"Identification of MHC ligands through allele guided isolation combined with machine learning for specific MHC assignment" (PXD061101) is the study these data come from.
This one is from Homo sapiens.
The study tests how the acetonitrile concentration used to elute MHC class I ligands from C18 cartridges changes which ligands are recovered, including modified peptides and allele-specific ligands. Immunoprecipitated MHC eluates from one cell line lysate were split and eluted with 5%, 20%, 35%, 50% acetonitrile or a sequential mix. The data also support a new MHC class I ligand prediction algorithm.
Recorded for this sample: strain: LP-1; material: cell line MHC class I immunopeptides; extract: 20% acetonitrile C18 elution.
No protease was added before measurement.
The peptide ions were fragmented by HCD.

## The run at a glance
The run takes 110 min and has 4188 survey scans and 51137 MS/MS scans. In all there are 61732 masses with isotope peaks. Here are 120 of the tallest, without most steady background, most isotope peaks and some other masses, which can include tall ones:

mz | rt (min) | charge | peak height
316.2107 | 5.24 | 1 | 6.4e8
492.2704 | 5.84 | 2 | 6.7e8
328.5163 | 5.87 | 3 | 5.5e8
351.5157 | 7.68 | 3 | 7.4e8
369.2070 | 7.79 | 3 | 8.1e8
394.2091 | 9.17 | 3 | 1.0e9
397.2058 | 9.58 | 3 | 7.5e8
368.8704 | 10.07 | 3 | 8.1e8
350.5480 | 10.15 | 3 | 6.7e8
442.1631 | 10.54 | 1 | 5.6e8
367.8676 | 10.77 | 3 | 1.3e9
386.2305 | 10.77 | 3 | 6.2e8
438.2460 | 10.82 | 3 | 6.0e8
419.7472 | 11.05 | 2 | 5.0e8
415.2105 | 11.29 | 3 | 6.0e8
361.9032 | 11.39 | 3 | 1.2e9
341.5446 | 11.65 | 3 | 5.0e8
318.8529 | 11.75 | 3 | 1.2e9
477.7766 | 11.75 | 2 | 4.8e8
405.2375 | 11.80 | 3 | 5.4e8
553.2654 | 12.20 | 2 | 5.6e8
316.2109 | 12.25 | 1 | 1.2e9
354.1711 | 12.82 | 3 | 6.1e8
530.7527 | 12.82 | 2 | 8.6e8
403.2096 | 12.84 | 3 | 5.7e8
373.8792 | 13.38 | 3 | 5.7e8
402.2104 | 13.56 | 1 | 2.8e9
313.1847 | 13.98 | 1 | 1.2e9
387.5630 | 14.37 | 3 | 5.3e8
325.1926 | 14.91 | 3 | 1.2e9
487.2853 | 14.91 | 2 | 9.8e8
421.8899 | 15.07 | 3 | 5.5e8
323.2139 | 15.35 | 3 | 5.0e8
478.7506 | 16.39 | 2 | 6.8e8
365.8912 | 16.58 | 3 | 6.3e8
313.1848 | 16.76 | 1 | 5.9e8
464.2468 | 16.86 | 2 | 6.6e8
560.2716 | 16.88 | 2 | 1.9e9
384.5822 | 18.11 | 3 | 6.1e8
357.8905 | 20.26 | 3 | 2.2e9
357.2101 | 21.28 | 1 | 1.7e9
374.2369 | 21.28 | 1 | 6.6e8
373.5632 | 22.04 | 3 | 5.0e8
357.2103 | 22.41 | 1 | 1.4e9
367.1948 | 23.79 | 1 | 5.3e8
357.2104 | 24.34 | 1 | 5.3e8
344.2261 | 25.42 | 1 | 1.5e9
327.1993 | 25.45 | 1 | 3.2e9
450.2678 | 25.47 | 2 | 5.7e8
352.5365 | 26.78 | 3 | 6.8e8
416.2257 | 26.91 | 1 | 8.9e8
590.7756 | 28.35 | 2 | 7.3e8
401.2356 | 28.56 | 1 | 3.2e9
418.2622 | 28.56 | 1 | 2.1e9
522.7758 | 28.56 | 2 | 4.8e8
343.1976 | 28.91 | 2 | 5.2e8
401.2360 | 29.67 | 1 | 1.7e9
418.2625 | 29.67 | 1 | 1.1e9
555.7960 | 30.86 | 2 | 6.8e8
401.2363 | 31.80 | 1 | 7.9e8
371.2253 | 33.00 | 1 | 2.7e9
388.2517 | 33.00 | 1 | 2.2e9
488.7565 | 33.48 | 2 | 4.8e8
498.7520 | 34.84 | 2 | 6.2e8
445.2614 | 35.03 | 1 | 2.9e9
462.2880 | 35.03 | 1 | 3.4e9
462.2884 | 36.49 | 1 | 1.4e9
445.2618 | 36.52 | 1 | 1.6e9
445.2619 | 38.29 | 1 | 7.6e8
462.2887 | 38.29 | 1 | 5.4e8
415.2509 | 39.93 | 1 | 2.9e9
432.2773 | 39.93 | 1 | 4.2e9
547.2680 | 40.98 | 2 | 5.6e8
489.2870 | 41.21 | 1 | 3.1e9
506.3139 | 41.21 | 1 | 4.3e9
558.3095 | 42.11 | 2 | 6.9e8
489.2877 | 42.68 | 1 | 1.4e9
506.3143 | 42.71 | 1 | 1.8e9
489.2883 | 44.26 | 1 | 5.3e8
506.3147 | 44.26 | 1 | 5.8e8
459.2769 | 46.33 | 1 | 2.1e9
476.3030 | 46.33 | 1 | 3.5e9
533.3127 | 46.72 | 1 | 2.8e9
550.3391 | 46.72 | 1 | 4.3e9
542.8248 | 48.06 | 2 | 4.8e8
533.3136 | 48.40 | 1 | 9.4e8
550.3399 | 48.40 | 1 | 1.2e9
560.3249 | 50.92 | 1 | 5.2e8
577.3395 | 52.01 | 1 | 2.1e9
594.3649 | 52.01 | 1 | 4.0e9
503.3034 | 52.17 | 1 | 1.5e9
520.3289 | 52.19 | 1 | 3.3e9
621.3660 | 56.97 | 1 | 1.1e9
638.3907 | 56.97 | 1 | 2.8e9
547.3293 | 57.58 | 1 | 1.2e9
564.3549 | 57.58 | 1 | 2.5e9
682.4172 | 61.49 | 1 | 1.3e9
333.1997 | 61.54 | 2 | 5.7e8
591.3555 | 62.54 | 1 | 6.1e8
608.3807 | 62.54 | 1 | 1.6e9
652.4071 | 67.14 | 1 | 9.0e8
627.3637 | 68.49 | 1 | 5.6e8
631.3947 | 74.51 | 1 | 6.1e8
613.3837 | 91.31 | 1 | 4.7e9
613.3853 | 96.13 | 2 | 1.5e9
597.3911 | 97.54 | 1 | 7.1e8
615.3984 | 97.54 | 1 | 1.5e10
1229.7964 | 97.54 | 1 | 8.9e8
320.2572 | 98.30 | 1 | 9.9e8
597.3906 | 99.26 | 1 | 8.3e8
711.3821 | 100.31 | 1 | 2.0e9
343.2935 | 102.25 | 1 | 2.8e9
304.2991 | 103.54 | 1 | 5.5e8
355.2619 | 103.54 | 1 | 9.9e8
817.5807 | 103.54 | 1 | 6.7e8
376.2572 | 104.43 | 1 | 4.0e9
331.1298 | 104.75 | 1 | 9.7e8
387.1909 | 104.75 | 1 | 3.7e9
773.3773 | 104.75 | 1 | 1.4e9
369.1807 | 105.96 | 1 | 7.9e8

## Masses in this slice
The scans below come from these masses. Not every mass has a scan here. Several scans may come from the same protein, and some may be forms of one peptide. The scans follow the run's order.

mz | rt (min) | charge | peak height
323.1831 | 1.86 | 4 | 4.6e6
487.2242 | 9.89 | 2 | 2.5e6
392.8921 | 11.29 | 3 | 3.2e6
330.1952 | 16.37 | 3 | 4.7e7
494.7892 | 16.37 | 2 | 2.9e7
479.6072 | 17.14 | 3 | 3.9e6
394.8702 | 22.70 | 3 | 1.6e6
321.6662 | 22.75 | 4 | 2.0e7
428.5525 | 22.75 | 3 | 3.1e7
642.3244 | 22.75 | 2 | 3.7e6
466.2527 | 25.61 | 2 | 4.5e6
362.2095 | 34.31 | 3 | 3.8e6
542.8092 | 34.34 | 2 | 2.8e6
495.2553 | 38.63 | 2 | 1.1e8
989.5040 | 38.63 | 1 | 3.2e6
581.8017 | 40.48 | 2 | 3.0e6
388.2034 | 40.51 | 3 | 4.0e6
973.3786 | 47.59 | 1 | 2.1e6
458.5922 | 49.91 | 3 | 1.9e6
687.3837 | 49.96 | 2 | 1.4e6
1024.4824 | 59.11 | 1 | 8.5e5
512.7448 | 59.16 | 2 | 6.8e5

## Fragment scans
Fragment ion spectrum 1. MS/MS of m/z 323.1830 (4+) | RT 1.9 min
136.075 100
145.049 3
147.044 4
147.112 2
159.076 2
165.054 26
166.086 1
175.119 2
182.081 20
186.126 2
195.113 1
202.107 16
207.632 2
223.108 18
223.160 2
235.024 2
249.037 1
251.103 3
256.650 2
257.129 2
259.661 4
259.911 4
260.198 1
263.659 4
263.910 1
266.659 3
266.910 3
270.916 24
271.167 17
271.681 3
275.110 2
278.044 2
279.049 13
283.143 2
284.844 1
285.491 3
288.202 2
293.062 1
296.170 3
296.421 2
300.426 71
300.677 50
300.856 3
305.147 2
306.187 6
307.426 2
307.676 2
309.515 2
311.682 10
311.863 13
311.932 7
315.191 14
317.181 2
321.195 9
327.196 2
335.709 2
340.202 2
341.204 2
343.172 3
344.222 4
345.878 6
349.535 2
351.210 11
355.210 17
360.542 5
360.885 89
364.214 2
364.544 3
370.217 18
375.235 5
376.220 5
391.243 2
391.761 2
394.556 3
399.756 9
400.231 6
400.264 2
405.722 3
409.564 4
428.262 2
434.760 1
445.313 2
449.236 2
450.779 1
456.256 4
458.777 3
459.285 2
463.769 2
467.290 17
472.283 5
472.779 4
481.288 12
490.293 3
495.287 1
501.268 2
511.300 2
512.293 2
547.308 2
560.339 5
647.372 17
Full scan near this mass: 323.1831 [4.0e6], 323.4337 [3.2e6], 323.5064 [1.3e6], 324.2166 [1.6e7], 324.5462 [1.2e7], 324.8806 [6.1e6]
Best candidate: RTRKQKYFY
Confidence: 0.99
From: Dual specificity protein kinase CLK3 (CLK3, P49761)
Labelled peaks: 136.075 = imm Y | 182.081 = y1 | 207.632 = b3^2+ | 271.681 = b4^2+ | 321.195 = b7^3+ | 327.196 = b5-NH3^2+ | 335.709 = b5^2+ | 370.217 = b8^3+ | 391.243 = b6-NH3^2+ | 399.756 = b6^2+ | 472.283 = b7-H2O^2+ | 472.779 = b7-NH3^2+ | 481.288 = b7^2+

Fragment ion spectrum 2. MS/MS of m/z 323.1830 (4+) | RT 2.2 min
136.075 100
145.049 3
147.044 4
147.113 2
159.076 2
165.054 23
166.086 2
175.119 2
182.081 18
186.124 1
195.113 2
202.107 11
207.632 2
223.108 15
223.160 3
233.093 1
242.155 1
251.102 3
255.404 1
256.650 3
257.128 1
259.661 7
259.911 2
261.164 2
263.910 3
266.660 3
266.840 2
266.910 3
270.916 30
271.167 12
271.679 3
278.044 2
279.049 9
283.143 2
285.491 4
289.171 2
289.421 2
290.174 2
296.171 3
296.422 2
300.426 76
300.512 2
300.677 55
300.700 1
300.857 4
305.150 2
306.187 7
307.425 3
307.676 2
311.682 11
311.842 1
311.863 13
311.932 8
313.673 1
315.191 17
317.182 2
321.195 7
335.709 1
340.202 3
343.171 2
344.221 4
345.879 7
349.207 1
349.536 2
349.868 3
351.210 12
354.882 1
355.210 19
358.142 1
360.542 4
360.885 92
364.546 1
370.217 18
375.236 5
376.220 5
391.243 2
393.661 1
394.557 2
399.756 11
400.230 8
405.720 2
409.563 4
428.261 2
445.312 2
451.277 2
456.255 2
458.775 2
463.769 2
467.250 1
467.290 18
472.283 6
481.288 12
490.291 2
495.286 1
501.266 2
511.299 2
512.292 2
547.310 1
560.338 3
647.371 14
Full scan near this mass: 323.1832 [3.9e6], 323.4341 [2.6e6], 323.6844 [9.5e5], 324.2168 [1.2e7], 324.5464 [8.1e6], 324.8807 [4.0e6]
The same precursor as scan 1 and at about the same time. Recurring here: scan 1's b3^2+, b4^2+, b5^2+, b6^2+, b7^2+, b7^3+, b8^3+ and y1.
Best candidate: RTRKQKYFY
Confidence: 0.98
From: Dual specificity protein kinase CLK3 (CLK3, P49761)
Labelled peaks: 136.075 = imm Y | 182.081 = y1 | 207.632 = b3^2+ | 266.840 = b6^3+ | 271.679 = b4^2+ | 321.195 = b7^3+ | 335.709 = b5^2+ | 370.217 = b8^3+ | 391.243 = b6-NH3^2+ | 399.756 = b6^2+ | 472.283 = b7-H2O^2+ | 481.288 = b7^2+

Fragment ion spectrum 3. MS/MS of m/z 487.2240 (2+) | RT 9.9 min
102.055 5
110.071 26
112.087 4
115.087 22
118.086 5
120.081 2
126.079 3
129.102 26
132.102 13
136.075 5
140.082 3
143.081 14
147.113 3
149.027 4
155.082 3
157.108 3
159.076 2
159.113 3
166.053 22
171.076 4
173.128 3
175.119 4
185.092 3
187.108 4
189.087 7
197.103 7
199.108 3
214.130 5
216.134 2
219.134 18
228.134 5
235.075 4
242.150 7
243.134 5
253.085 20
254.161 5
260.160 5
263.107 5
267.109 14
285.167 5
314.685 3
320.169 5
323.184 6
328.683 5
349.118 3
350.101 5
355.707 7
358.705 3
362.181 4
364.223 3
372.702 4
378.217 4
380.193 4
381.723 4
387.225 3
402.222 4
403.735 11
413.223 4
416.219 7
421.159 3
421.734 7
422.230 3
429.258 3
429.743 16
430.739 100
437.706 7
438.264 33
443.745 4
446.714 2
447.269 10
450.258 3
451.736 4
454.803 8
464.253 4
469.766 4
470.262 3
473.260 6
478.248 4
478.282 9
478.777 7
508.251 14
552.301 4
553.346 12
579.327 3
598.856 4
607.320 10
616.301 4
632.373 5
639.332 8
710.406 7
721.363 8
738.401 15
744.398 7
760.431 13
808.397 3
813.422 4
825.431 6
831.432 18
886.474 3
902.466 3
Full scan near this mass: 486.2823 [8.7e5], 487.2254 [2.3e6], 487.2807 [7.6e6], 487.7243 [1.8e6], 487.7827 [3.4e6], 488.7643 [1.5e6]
Best candidate: HELQVNSM(ox)
Confidence: 0.99
From: Solute carrier family 35 member E3 (SLC35E3, Q7Z769)
Labelled peaks: 102.055 = imm E | 110.071 = imm H | 166.053 = y1 | 189.087 = y2-CH4SO | 235.075 = y2-H2O | 253.085 = y2 | 267.109 = b2 | 349.118 = y3-H2O | 350.101 = y3-NH3 | 362.181 = b3-H2O | 380.193 = b3 | 508.251 = b4 | 579.327 = a5 | 607.320 = b5 | 721.363 = b6 | 808.397 = b7

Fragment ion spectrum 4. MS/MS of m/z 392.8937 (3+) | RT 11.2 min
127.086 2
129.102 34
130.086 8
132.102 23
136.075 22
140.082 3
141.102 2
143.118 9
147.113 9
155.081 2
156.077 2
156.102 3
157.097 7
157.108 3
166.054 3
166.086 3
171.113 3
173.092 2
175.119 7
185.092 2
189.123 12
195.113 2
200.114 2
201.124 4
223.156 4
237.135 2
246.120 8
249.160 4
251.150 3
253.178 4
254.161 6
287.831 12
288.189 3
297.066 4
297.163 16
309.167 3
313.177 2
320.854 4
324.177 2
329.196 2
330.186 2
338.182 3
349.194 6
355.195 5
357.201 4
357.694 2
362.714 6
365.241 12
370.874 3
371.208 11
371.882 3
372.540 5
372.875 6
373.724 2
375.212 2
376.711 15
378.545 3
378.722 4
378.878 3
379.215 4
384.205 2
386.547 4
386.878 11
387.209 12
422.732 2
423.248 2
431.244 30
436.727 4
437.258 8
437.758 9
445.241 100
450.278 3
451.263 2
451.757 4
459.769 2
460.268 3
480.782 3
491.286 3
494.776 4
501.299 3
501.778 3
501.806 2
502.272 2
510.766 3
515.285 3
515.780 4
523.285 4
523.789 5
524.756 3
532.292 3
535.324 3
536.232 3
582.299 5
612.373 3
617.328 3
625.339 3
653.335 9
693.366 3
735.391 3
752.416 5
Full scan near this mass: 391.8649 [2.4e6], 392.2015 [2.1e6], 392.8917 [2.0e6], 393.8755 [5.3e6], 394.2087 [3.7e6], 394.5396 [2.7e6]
Best candidate: RPRPSSAHVGL
Confidence: 0.90
From: Protein Shroom3 (SHROOM3, Q8TF72)
Labelled peaks: 132.102 = y1 | 171.113 = y2-H2O | 189.123 = y2 | 237.135 = b2-NH3 | 254.161 = b2 | 288.189 = y3 | 376.711 = b7^2+ | 384.205 = y8^2+ | 436.727 = b8-NH3^2+ | 445.241 = b8^2+ | 494.776 = b9^2+ | 501.778 = y10-H2O^2+ | 502.272 = y10-NH3^2+ | 523.285 = b10^2+ | 523.789 = b10^2+ 13C | 735.391 = b7-NH3 | 752.416 = b7

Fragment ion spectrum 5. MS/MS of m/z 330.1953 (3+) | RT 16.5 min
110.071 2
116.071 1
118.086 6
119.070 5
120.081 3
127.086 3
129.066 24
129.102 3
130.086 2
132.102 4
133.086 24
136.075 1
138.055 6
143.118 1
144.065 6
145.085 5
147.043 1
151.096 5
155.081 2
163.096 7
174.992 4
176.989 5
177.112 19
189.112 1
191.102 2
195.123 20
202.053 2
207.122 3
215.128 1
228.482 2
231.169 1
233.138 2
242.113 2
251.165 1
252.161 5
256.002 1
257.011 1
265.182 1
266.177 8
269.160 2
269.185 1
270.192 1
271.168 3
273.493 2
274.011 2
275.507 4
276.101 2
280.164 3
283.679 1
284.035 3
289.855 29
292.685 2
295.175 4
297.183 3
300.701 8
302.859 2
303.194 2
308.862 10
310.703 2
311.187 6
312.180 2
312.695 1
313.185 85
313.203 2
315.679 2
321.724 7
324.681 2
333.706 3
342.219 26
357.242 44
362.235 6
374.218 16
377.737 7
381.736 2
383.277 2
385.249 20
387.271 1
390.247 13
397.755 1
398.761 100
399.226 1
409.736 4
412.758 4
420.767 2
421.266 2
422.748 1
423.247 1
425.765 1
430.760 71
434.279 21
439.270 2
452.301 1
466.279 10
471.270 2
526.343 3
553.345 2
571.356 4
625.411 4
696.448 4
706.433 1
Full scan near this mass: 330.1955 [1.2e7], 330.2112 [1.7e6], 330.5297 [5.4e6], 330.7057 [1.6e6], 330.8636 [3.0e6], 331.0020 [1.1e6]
Best candidate: GAM(ox)AVRRVL
Confidence: 0.99
From: T-complex protein 1 subunit alpha (TCP1, P17987)
Labelled peaks: 129.066 = b2 | 132.102 = y1 | 231.169 = y2 | 276.101 = b3 | 308.862 = p-CH4SO^3+ | 311.187 = y8^3+ | 321.724 = y5^2+ | 357.242 = y6^2+ | 387.271 = y3 | 398.761 = y7-CH4SO^2+ | 430.760 = y7^2+ | 434.279 = y8-CH4SO^2+ | 466.279 = y8^2+ | 526.343 = y4-NH3 | 625.411 = y5-NH3 | 696.448 = y6-NH3

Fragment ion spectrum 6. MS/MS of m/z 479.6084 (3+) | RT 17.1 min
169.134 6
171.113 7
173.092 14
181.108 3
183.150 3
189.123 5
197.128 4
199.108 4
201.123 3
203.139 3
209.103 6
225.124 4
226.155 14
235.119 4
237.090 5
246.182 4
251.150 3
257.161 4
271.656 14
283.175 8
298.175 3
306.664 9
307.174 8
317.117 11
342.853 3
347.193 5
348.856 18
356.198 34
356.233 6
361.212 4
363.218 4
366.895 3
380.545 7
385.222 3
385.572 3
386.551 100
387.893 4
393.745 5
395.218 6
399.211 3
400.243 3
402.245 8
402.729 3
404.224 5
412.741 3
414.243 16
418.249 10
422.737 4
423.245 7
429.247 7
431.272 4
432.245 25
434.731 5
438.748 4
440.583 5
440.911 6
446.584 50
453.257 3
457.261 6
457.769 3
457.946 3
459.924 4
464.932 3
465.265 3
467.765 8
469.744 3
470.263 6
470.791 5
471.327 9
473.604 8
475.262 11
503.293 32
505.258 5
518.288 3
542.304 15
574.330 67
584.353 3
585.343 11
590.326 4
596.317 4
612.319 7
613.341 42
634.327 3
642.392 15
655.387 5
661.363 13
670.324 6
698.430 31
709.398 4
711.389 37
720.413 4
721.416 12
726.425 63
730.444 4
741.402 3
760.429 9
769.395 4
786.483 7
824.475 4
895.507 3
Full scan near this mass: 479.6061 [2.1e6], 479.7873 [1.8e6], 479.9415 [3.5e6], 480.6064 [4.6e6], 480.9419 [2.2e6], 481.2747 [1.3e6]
Best candidate: RGTVQALHATGARV
Confidence: 0.99
From: L-xylulose reductase (DCXR, Q7Z4W1)
Labelled peaks: 173.092 = int AT | 181.108 = int HA-CO | 201.123 = int TV | 209.103 = int HA | 251.150 = int LH | 257.161 = y2-NH3 | 271.656 = b5^2+ | 307.174 = b6^2+ | 347.193 = y7-H2O^2+ | 356.198 = y7^2+ | 385.222 = y4-NH3 | 402.245 = y4 | 404.224 = y8-NH3^2+ | 412.741 = y8^2+ | 414.243 = b4 | 423.245 = b8-H2O^2+ | 432.245 = b8^2+ | 467.765 = b9^2+ | 473.604 = p-H2O^3+ | 503.293 = y5 | 518.288 = b10^2+ | 542.304 = b5 | 574.330 = y6 | 585.343 = a6 | 596.317 = b6-NH3 | 613.341 = b6 | 698.430 = a7 | 709.398 = b7-NH3 | 711.389 = y7 | 726.425 = b7 | 824.475 = y8 | 895.507 = y9
Probable second peptide in the scan: TPVASRQSL/2 at m/z 479.77, with 199.108 = b2 | 298.175 = b3 | 590.326 = y5 | 661.363 = y6 | 760.429 = y7

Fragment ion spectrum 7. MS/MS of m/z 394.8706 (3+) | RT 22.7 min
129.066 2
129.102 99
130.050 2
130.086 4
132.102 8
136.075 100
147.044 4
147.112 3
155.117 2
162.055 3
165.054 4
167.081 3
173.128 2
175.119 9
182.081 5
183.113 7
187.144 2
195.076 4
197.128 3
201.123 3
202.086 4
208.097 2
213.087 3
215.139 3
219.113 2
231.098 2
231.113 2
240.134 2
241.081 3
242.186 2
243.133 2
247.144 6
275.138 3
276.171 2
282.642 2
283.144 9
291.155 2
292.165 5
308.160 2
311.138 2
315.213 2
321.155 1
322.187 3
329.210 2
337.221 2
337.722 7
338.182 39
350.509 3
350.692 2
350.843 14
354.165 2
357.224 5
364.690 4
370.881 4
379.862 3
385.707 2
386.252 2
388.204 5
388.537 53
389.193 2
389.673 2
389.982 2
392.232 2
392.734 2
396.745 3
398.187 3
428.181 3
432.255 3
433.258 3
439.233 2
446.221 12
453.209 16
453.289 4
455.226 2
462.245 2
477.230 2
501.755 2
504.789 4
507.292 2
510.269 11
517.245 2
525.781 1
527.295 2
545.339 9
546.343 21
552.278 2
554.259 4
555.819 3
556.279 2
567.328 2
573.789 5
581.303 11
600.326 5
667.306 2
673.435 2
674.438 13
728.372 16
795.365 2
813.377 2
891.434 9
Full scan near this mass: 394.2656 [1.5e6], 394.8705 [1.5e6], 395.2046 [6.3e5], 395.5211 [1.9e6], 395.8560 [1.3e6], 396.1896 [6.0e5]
Best candidate: YKYFKDYR
Confidence: 0.99
From: Mitochondrial import inner membrane translocase subunit TIM50 (TIMM50, Q3ZCQ8)
Labelled peaks: 136.075 = imm Y | 175.119 = y1 | 219.113 = b3-H2O^2+ | 275.138 = b2-NH3 | 282.642 = y4-NH3^2+ | 291.155 = y4^2+ | 292.165 = b2 | 321.155 = y2-NH3 | 338.182 = y2 | 364.690 = y5^2+ | 389.193 = p-NH3^3+ | 439.233 = int KYF | 446.221 = y6^2+ | 453.209 = y3 | 455.226 = b3 | 501.755 = y7-NH3^2+ | 510.269 = y7^2+ | 554.259 = int YFKD | 567.328 = int KYFK | 581.303 = y4 | 728.372 = y5 | 891.434 = y6

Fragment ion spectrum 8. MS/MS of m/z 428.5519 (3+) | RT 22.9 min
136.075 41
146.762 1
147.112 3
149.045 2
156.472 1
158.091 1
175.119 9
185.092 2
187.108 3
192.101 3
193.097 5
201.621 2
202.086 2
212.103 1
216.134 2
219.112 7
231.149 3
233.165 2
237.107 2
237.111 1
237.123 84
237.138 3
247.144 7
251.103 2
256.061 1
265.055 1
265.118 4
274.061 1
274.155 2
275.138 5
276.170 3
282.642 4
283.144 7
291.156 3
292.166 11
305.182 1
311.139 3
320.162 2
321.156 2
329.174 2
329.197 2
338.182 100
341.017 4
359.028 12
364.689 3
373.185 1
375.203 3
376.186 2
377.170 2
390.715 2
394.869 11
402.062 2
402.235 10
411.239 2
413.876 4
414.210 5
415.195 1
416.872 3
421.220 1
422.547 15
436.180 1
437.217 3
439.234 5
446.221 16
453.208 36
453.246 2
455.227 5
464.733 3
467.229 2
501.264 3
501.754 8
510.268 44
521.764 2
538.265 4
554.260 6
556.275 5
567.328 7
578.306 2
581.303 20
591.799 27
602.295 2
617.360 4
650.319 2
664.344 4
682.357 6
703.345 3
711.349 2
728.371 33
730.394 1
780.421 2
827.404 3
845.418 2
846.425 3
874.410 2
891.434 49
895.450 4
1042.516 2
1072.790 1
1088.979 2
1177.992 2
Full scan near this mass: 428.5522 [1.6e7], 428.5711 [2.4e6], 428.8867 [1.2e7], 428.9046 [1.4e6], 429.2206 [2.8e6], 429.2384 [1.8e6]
Against scan 7, the neutral mass is about 101.04 Da heavier. The peaks in common include that scan's y3, y4, y4^2+, y5, y5^2+, y6, y6^2+ and y7^2+. Moved by the same mass: that scan's b3 to 556.275 (b4 here).
Best candidate: TYKYFKDYR
Confidence: 0.99
From: Mitochondrial import inner membrane translocase subunit TIM50 (TIMM50, Q3ZCQ8)
Labelled peaks: 136.075 = imm Y | 158.091 = y1-NH3 | 175.119 = y1 | 237.123 = a2 | 265.118 = b2 | 276.170 = int FK | 282.642 = y4-NH3^2+ | 283.144 = int YF-CO | 291.156 = y4^2+ | 292.166 = int YK | 311.139 = int YF | 321.156 = y2-NH3 | 338.182 = y2 | 364.689 = y5^2+ | 375.203 = b3-H2O | 376.186 = b3-NH3 | 394.869 = y8^3+ | 422.547 = p-H2O^3+ | 436.180 = y3-NH3 | 437.217 = y6-H2O^2+ | 439.234 = int KYF | 446.221 = y6^2+ | 453.208 = y3 | 455.227 = int YKY | 464.733 = b7-H2O^2+ | 501.264 = y7-H2O^2+ | 501.754 = y7-NH3^2+ | 510.268 = y7^2+ | 538.265 = b4-H2O | 554.260 = int YFKD | 556.275 = b4 | 567.328 = int KYFK | 581.303 = y4 | 591.799 = y8^2+ | 602.295 = int YKYF | 703.345 = b5 | 711.349 = y5-NH3 | 728.371 = y5 | 874.410 = y6-NH3 | 891.434 = y6
Probable second peptide in the scan: KLFDYSKPSAK/3 at m/z 428.57, with 147.112 = y1 | 305.182 = y3 | 402.235 = y4 | 617.360 = y6 | 780.421 = y7 | 895.450 = y8 | 1042.516 = y9

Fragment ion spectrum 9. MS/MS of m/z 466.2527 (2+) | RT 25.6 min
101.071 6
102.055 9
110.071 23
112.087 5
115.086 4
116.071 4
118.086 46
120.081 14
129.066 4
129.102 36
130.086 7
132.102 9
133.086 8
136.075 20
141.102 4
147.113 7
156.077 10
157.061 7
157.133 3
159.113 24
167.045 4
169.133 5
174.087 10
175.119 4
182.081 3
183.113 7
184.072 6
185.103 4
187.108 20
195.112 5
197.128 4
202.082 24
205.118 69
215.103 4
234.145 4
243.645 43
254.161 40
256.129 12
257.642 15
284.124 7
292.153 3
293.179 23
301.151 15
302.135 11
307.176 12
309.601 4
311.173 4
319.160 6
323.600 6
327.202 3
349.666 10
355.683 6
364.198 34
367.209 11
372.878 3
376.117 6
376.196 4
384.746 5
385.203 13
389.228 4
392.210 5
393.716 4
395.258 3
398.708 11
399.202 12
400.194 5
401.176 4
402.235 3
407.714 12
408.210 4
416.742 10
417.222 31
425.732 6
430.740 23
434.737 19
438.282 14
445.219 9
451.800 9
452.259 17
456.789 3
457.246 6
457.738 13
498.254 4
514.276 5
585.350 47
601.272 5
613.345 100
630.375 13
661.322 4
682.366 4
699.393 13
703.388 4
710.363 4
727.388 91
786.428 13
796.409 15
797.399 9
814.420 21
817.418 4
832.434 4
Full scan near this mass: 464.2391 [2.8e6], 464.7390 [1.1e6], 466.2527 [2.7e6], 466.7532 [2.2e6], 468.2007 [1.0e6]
Best candidate: PRYPVNSV
Confidence: 0.99
From: T-complex protein 1 subunit alpha (TCP1, P17987)
Labelled peaks: 112.087 = imm R-NH3 | 118.086 = y1 | 136.075 = imm Y | 169.133 = int PV-CO | 174.087 = int NS-CO | 184.072 = int NS-H2O | 187.108 = y2-H2O | 197.128 = int PV | 202.082 = int NS | 205.118 = y2 | 254.161 = b2 | 257.642 = b4^2+ | 301.151 = y3-H2O | 302.135 = y3-NH3 | 307.176 = b5^2+ | 311.173 = int PVN | 319.160 = y3 | 355.683 = b6-NH3^2+ | 364.198 = b6^2+ | 389.228 = a3 | 398.708 = b7-H2O^2+ | 399.202 = b7-NH3^2+ | 400.194 = b3-NH3 | 407.714 = b7^2+ | 417.222 = b3 | 457.246 = p-H2O^2+ | 457.738 = p-NH3^2+ | 498.254 = y5-NH3 | 514.276 = b4 | 585.350 = a5 | 613.345 = b5 | 661.322 = y6-NH3 | 699.393 = a6 | 710.363 = b6-NH3 | 727.388 = b6 | 786.428 = a7 | 796.409 = b7-H2O | 797.399 = b7-NH3 | 814.420 = b7 | 817.418 = y7-NH3

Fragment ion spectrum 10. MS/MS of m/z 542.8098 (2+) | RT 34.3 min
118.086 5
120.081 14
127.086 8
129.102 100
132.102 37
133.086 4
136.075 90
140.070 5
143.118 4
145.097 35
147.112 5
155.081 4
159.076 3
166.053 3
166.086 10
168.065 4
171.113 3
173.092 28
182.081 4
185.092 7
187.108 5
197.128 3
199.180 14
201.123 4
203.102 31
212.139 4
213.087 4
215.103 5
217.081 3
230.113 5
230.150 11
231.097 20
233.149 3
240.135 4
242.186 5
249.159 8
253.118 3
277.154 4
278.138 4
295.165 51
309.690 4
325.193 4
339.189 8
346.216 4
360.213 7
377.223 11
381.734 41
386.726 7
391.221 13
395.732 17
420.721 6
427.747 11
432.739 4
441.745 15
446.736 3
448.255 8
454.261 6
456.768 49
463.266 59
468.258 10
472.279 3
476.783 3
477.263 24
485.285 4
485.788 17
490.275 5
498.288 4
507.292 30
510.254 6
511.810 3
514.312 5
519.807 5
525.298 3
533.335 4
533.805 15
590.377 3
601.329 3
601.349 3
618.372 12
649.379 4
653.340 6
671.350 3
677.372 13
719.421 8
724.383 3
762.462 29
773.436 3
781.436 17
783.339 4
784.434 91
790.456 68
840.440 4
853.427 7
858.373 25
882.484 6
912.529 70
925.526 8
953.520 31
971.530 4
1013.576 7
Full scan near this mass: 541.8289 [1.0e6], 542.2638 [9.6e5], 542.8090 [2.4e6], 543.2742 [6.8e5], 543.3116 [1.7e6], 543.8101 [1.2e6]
Best candidate: ATKGRYIYL
Confidence: 0.99
From: Protein Shroom3 (SHROOM3, Q8TF72)
Labelled peaks: 132.102 = y1 | 136.075 = imm Y | 145.097 = a2 | 155.081 = b2-H2O | 173.092 = b2 | 212.139 = int TK-H2O | 230.150 = int TK | 277.154 = y2-H2O | 295.165 = y2 | 339.189 = b6^2+ | 386.726 = b7-H2O^2+ | 395.732 = b7^2+ | 448.255 = y7-NH3^2+ | 456.768 = y7^2+ | 468.258 = b8-H2O^2+ | 477.263 = b8^2+ | 490.275 = int GRYI | 498.288 = y8-H2O^2+ | 507.292 = y8^2+ | 514.312 = b5 | 533.805 = p-H2O^2+ | 649.379 = a6 | 677.372 = b6 | 762.462 = a7 | 773.436 = b7-NH3 | 784.434 = y6 | 790.456 = b7 | 912.529 = y7 | 925.526 = a8 | 953.520 = b8 | 1013.576 = y8

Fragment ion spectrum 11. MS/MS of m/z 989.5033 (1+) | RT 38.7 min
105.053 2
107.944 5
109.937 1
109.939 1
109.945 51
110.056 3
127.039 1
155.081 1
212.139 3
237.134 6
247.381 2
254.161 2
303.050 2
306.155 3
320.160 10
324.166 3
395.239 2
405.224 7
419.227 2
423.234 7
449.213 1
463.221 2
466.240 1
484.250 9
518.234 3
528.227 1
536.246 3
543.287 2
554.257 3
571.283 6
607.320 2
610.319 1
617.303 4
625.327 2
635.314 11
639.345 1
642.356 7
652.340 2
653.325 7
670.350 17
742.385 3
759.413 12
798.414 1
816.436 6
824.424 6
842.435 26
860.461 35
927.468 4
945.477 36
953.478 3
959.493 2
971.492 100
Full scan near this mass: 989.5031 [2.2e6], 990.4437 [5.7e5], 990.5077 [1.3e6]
Best candidate: ETPRSVPGF
Confidence: 0.99
From: DNA-directed RNA polymerase I subunit RPA1 (POLR1A, O95602)
Labelled peaks: 155.081 = int PG | 254.161 = int PR | 320.160 = y3 | 419.227 = y4 | 466.240 = b4-H2O | 484.250 = b4 | 543.287 = a5 | 554.257 = b5-NH3 | 571.283 = b5 | 642.356 = a6 | 652.340 = b6-H2O | 653.325 = b6-NH3 | 670.350 = b6 | 742.385 = y7-NH3 | 759.413 = y7 | 824.424 = b8 | 860.461 = y8 | 971.492 = p-H2O

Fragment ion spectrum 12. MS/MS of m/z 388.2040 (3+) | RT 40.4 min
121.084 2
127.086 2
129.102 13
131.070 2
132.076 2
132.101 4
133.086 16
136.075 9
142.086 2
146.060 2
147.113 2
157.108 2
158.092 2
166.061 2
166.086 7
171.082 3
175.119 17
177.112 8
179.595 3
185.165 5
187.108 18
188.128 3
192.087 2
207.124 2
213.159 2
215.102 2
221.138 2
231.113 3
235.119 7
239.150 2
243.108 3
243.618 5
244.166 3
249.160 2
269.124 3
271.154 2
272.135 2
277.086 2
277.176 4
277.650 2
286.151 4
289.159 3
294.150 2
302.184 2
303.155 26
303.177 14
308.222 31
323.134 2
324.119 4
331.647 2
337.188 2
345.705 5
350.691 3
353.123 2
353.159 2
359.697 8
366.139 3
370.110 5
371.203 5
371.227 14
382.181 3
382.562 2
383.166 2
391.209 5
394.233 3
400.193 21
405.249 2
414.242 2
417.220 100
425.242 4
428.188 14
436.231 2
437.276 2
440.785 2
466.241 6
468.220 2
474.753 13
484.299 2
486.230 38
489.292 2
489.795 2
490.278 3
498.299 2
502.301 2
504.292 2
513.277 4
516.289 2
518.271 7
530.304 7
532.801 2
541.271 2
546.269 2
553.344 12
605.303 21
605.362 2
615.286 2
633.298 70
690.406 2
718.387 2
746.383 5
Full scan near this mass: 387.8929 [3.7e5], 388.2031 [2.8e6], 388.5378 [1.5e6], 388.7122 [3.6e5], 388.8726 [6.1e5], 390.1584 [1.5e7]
Best candidate: DVRDFINQR
Confidence: 0.99
From: Cadherin-6 (CDH6, P55285)
Labelled peaks: 157.108 = y1-H2O | 158.092 = y1-NH3 | 175.119 = y1 | 187.108 = a2 | 215.102 = b2 | 243.108 = int NQ | 243.618 = b4^2+ | 272.135 = int RD | 286.151 = y2-NH3 | 303.177 = y2 | 371.203 = b3 | 400.193 = y3-NH3 | 417.220 = y3 | 466.241 = y7-NH3^2+ | 468.220 = b4-H2O | 474.753 = y7^2+ | 486.230 = b4 | 513.277 = y4-NH3 | 518.271 = int VRDF | 530.304 = y4 | 605.303 = a5 | 615.286 = b5-H2O | 633.298 = b5 | 718.387 = a6 | 746.383 = b6

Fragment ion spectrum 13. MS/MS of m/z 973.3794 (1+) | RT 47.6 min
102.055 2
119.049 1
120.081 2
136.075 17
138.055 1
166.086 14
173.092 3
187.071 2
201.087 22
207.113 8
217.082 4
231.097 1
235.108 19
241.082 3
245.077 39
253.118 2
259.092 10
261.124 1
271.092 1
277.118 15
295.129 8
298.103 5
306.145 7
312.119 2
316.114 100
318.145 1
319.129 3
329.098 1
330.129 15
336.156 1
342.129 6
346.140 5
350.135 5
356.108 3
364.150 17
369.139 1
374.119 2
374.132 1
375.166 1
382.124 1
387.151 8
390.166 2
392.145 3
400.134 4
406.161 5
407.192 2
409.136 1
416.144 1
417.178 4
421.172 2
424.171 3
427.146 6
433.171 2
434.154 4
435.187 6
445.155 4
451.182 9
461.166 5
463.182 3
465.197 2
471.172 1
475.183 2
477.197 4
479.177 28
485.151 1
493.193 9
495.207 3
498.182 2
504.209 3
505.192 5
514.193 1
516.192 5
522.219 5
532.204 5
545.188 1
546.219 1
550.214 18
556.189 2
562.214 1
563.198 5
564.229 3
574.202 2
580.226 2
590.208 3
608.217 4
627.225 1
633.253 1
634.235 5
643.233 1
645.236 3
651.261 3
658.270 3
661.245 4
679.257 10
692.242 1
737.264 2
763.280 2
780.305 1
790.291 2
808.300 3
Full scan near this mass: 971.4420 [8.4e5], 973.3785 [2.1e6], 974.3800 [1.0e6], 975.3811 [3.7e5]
Best candidate: DEAYAEEF
Confidence: 0.99
From: Calreticulin (CALR, P27797)
Labelled peaks: 102.055 = imm E | 120.081 = imm F | 136.075 = imm Y | 166.086 = y1 | 173.092 = int EA-CO | 201.087 = int EA | 207.113 = int AY-CO | 217.082 = a2 | 231.097 = int EE-CO | 235.108 = int AY | 241.082 = int EE-H2O | 245.077 = b2 | 259.092 = int EE | 277.118 = y2-H2O | 295.129 = y2 | 306.145 = int AYA | 312.119 = int AEE-H2O | 316.114 = b3 | 330.129 = int AEE | 346.140 = int EAY-H2O | 364.150 = int EAY | 406.161 = y3-H2O | 424.171 = y3 | 435.187 = int EAYA | 451.182 = a4 | 461.166 = b4-H2O | 477.197 = y4-H2O | 479.177 = b4 | 493.193 = int YAEE | 495.207 = y4 | 522.219 = a5 | 532.204 = b5-H2O | 550.214 = b5 | 651.261 = a6 | 658.270 = y5 | 661.245 = b6-H2O | 679.257 = b6 | 780.305 = a7 | 790.291 = b7-H2O | 808.300 = b7

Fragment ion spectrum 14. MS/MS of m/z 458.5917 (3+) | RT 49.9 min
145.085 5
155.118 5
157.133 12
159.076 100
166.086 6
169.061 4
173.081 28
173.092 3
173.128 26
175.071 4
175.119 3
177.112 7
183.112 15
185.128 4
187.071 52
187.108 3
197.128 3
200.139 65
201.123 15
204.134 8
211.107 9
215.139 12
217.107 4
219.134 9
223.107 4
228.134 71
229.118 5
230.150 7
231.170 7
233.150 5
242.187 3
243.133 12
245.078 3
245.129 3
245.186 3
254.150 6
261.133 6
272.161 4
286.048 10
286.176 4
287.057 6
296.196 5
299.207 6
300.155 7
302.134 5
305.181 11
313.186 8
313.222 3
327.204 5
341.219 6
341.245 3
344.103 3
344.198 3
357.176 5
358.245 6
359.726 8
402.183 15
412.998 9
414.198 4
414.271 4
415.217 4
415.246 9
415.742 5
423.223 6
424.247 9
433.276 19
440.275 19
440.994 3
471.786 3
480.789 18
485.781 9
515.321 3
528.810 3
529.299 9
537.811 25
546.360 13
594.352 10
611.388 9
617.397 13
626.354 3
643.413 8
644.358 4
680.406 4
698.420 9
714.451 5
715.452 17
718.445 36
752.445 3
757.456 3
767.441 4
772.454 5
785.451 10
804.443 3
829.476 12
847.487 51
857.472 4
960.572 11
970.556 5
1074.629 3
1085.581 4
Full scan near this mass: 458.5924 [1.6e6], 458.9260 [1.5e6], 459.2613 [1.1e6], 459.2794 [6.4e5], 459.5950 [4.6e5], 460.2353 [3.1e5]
Best candidate: DALNIETAIKTKG
Confidence: 0.99
From: Annexin A2 (ANXA2, P07355) (or a close relative)
Labelled peaks: 157.133 = int AL-CO | 159.076 = a2 | 169.061 = b2-H2O | 173.092 = int TA | 185.128 = int AL | 187.071 = b2 | 187.108 = y2-NH3 | 200.139 = int LN-CO | 204.134 = y2 | 215.139 = int IE-CO | 228.134 = int LN | 230.150 = int KT | 242.187 = int IK | 243.133 = int IE | 272.161 = a3 | 286.176 = int TAI | 300.155 = b3 | 302.134 = int ETA | 305.181 = y3 | 313.222 = int AIK | 341.219 = int LNI | 357.176 = int NIE | 358.245 = int KTK | 359.726 = y7^2+ | 414.198 = b4 | 414.271 = int TAIK | 415.217 = int IETA | 415.246 = y8-H2O^2+ | 424.247 = y8^2+ | 433.276 = y4 | 471.786 = y9-H2O^2+ | 480.789 = y9^2+ | 528.810 = y10-H2O^2+ | 529.299 = y10-NH3^2+ | 537.811 = y10^2+ | 546.360 = y5 | 594.352 = y11^2+ | 617.397 = y6 | 718.445 = y7 | 829.476 = y8-H2O | 847.487 = y8 | 960.572 = y9

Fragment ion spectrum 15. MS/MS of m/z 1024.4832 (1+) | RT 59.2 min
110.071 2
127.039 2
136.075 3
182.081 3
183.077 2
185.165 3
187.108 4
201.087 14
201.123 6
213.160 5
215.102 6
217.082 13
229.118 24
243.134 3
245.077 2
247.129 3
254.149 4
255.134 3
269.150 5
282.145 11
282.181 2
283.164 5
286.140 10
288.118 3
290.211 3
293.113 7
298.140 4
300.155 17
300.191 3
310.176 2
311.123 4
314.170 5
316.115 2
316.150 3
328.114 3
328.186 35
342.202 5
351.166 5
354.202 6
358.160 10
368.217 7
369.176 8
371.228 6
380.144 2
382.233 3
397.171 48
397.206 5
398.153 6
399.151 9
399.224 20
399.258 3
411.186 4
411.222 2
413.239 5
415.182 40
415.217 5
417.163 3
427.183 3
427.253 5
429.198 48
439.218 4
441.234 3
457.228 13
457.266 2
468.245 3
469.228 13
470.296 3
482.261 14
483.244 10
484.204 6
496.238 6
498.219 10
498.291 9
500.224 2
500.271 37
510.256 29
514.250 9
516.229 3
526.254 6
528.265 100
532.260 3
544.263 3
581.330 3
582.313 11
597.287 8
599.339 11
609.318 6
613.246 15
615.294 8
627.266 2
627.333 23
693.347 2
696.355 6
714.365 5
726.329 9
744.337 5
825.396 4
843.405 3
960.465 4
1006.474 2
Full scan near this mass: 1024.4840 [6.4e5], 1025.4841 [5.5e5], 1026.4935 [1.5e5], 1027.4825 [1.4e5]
Best candidate: EAVDLVSEY
Confidence: 0.99
From: Nuclear pore complex protein Nup160 (NUP160, Q12769)
Labelled peaks: 136.075 = imm Y | 182.081 = y1 | 201.087 = b2 | 282.181 = int LVS-H2O | 286.140 = int AVD | 293.113 = y2-H2O | 298.140 = int VSE-H2O | 300.155 = b3 | 300.191 = int LVS | 311.123 = y2 | 316.150 = int VSE | 328.186 = int VDL | 380.144 = y3-H2O | 397.171 = b4-H2O | 398.153 = y3 | 399.224 = int AVDL | 415.182 = b4 | 415.217 = int DLVS | 427.253 = int VDLV | 500.271 = a5 | 510.256 = b5-H2O | 528.265 = b5 | 599.339 = a6 | 609.318 = b6-H2O | 627.333 = b6 | 696.355 = b7-H2O | 714.365 = b7 | 825.396 = b8-H2O | 843.405 = b8 | 1006.474 = p-H2O

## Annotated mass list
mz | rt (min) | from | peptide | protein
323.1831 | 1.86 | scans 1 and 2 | RTRKQKYFY | CLK3
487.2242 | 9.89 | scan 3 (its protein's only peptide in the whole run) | HELQVNSM(ox) | SLC35E3 (rests on one peptide)
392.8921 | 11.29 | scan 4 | RPRPSSAHVGL | SHROOM3
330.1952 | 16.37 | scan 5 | GAM(ox)AVRRVL | TCP1
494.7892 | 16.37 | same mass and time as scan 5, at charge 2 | GAM(ox)AVRRVL | TCP1
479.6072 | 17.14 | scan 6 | RGTVQALHATGARV | DCXR
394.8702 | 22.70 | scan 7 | YKYFKDYR | TIMM50
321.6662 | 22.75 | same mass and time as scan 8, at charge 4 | TYKYFKDYR | TIMM50
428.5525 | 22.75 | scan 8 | TYKYFKDYR | TIMM50
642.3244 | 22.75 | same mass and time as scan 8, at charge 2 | TYKYFKDYR | TIMM50
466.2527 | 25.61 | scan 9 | PRYPVNSV | TCP1
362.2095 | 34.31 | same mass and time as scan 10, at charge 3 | ATKGRYIYL | SHROOM3
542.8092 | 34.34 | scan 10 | ATKGRYIYL | SHROOM3
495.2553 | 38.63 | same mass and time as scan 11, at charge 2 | ETPRSVPGF | POLR1A
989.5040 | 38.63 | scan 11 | ETPRSVPGF | POLR1A
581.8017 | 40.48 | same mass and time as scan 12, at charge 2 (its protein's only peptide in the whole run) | DVRDFINQR | CDH6 (rests on one peptide)
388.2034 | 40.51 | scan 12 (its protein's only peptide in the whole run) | DVRDFINQR | CDH6 (rests on one peptide)
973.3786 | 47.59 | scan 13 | DEAYAEEF | CALR
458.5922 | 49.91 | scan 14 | DALNIETAIKTKG | ANXA2 (or a close relative)
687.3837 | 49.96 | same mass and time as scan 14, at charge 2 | DALNIETAIKTKG | ANXA2 (or a close relative)
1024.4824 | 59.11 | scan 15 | EAVDLVSEY | NUP160
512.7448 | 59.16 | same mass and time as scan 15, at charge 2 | EAVDLVSEY | NUP160

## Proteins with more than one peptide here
- Scans 4 and 10: 2 peptides of Protein Shroom3 (SHROOM3, Q8TF72). These scans cover residues 20-28 and 958-968 of its 1996 residues.
- Scans 5 and 9: 2 peptides of T-complex protein 1 subunit alpha (TCP1, P17987). These scans cover residues 188-195 and 304-312 of its 556 residues.
- Scans 7 and 8: 2 peptides of Mitochondrial import inner membrane translocase subunit TIM50 (TIMM50, Q3ZCQ8). These scans cover residues 115-123 of its 353 residues.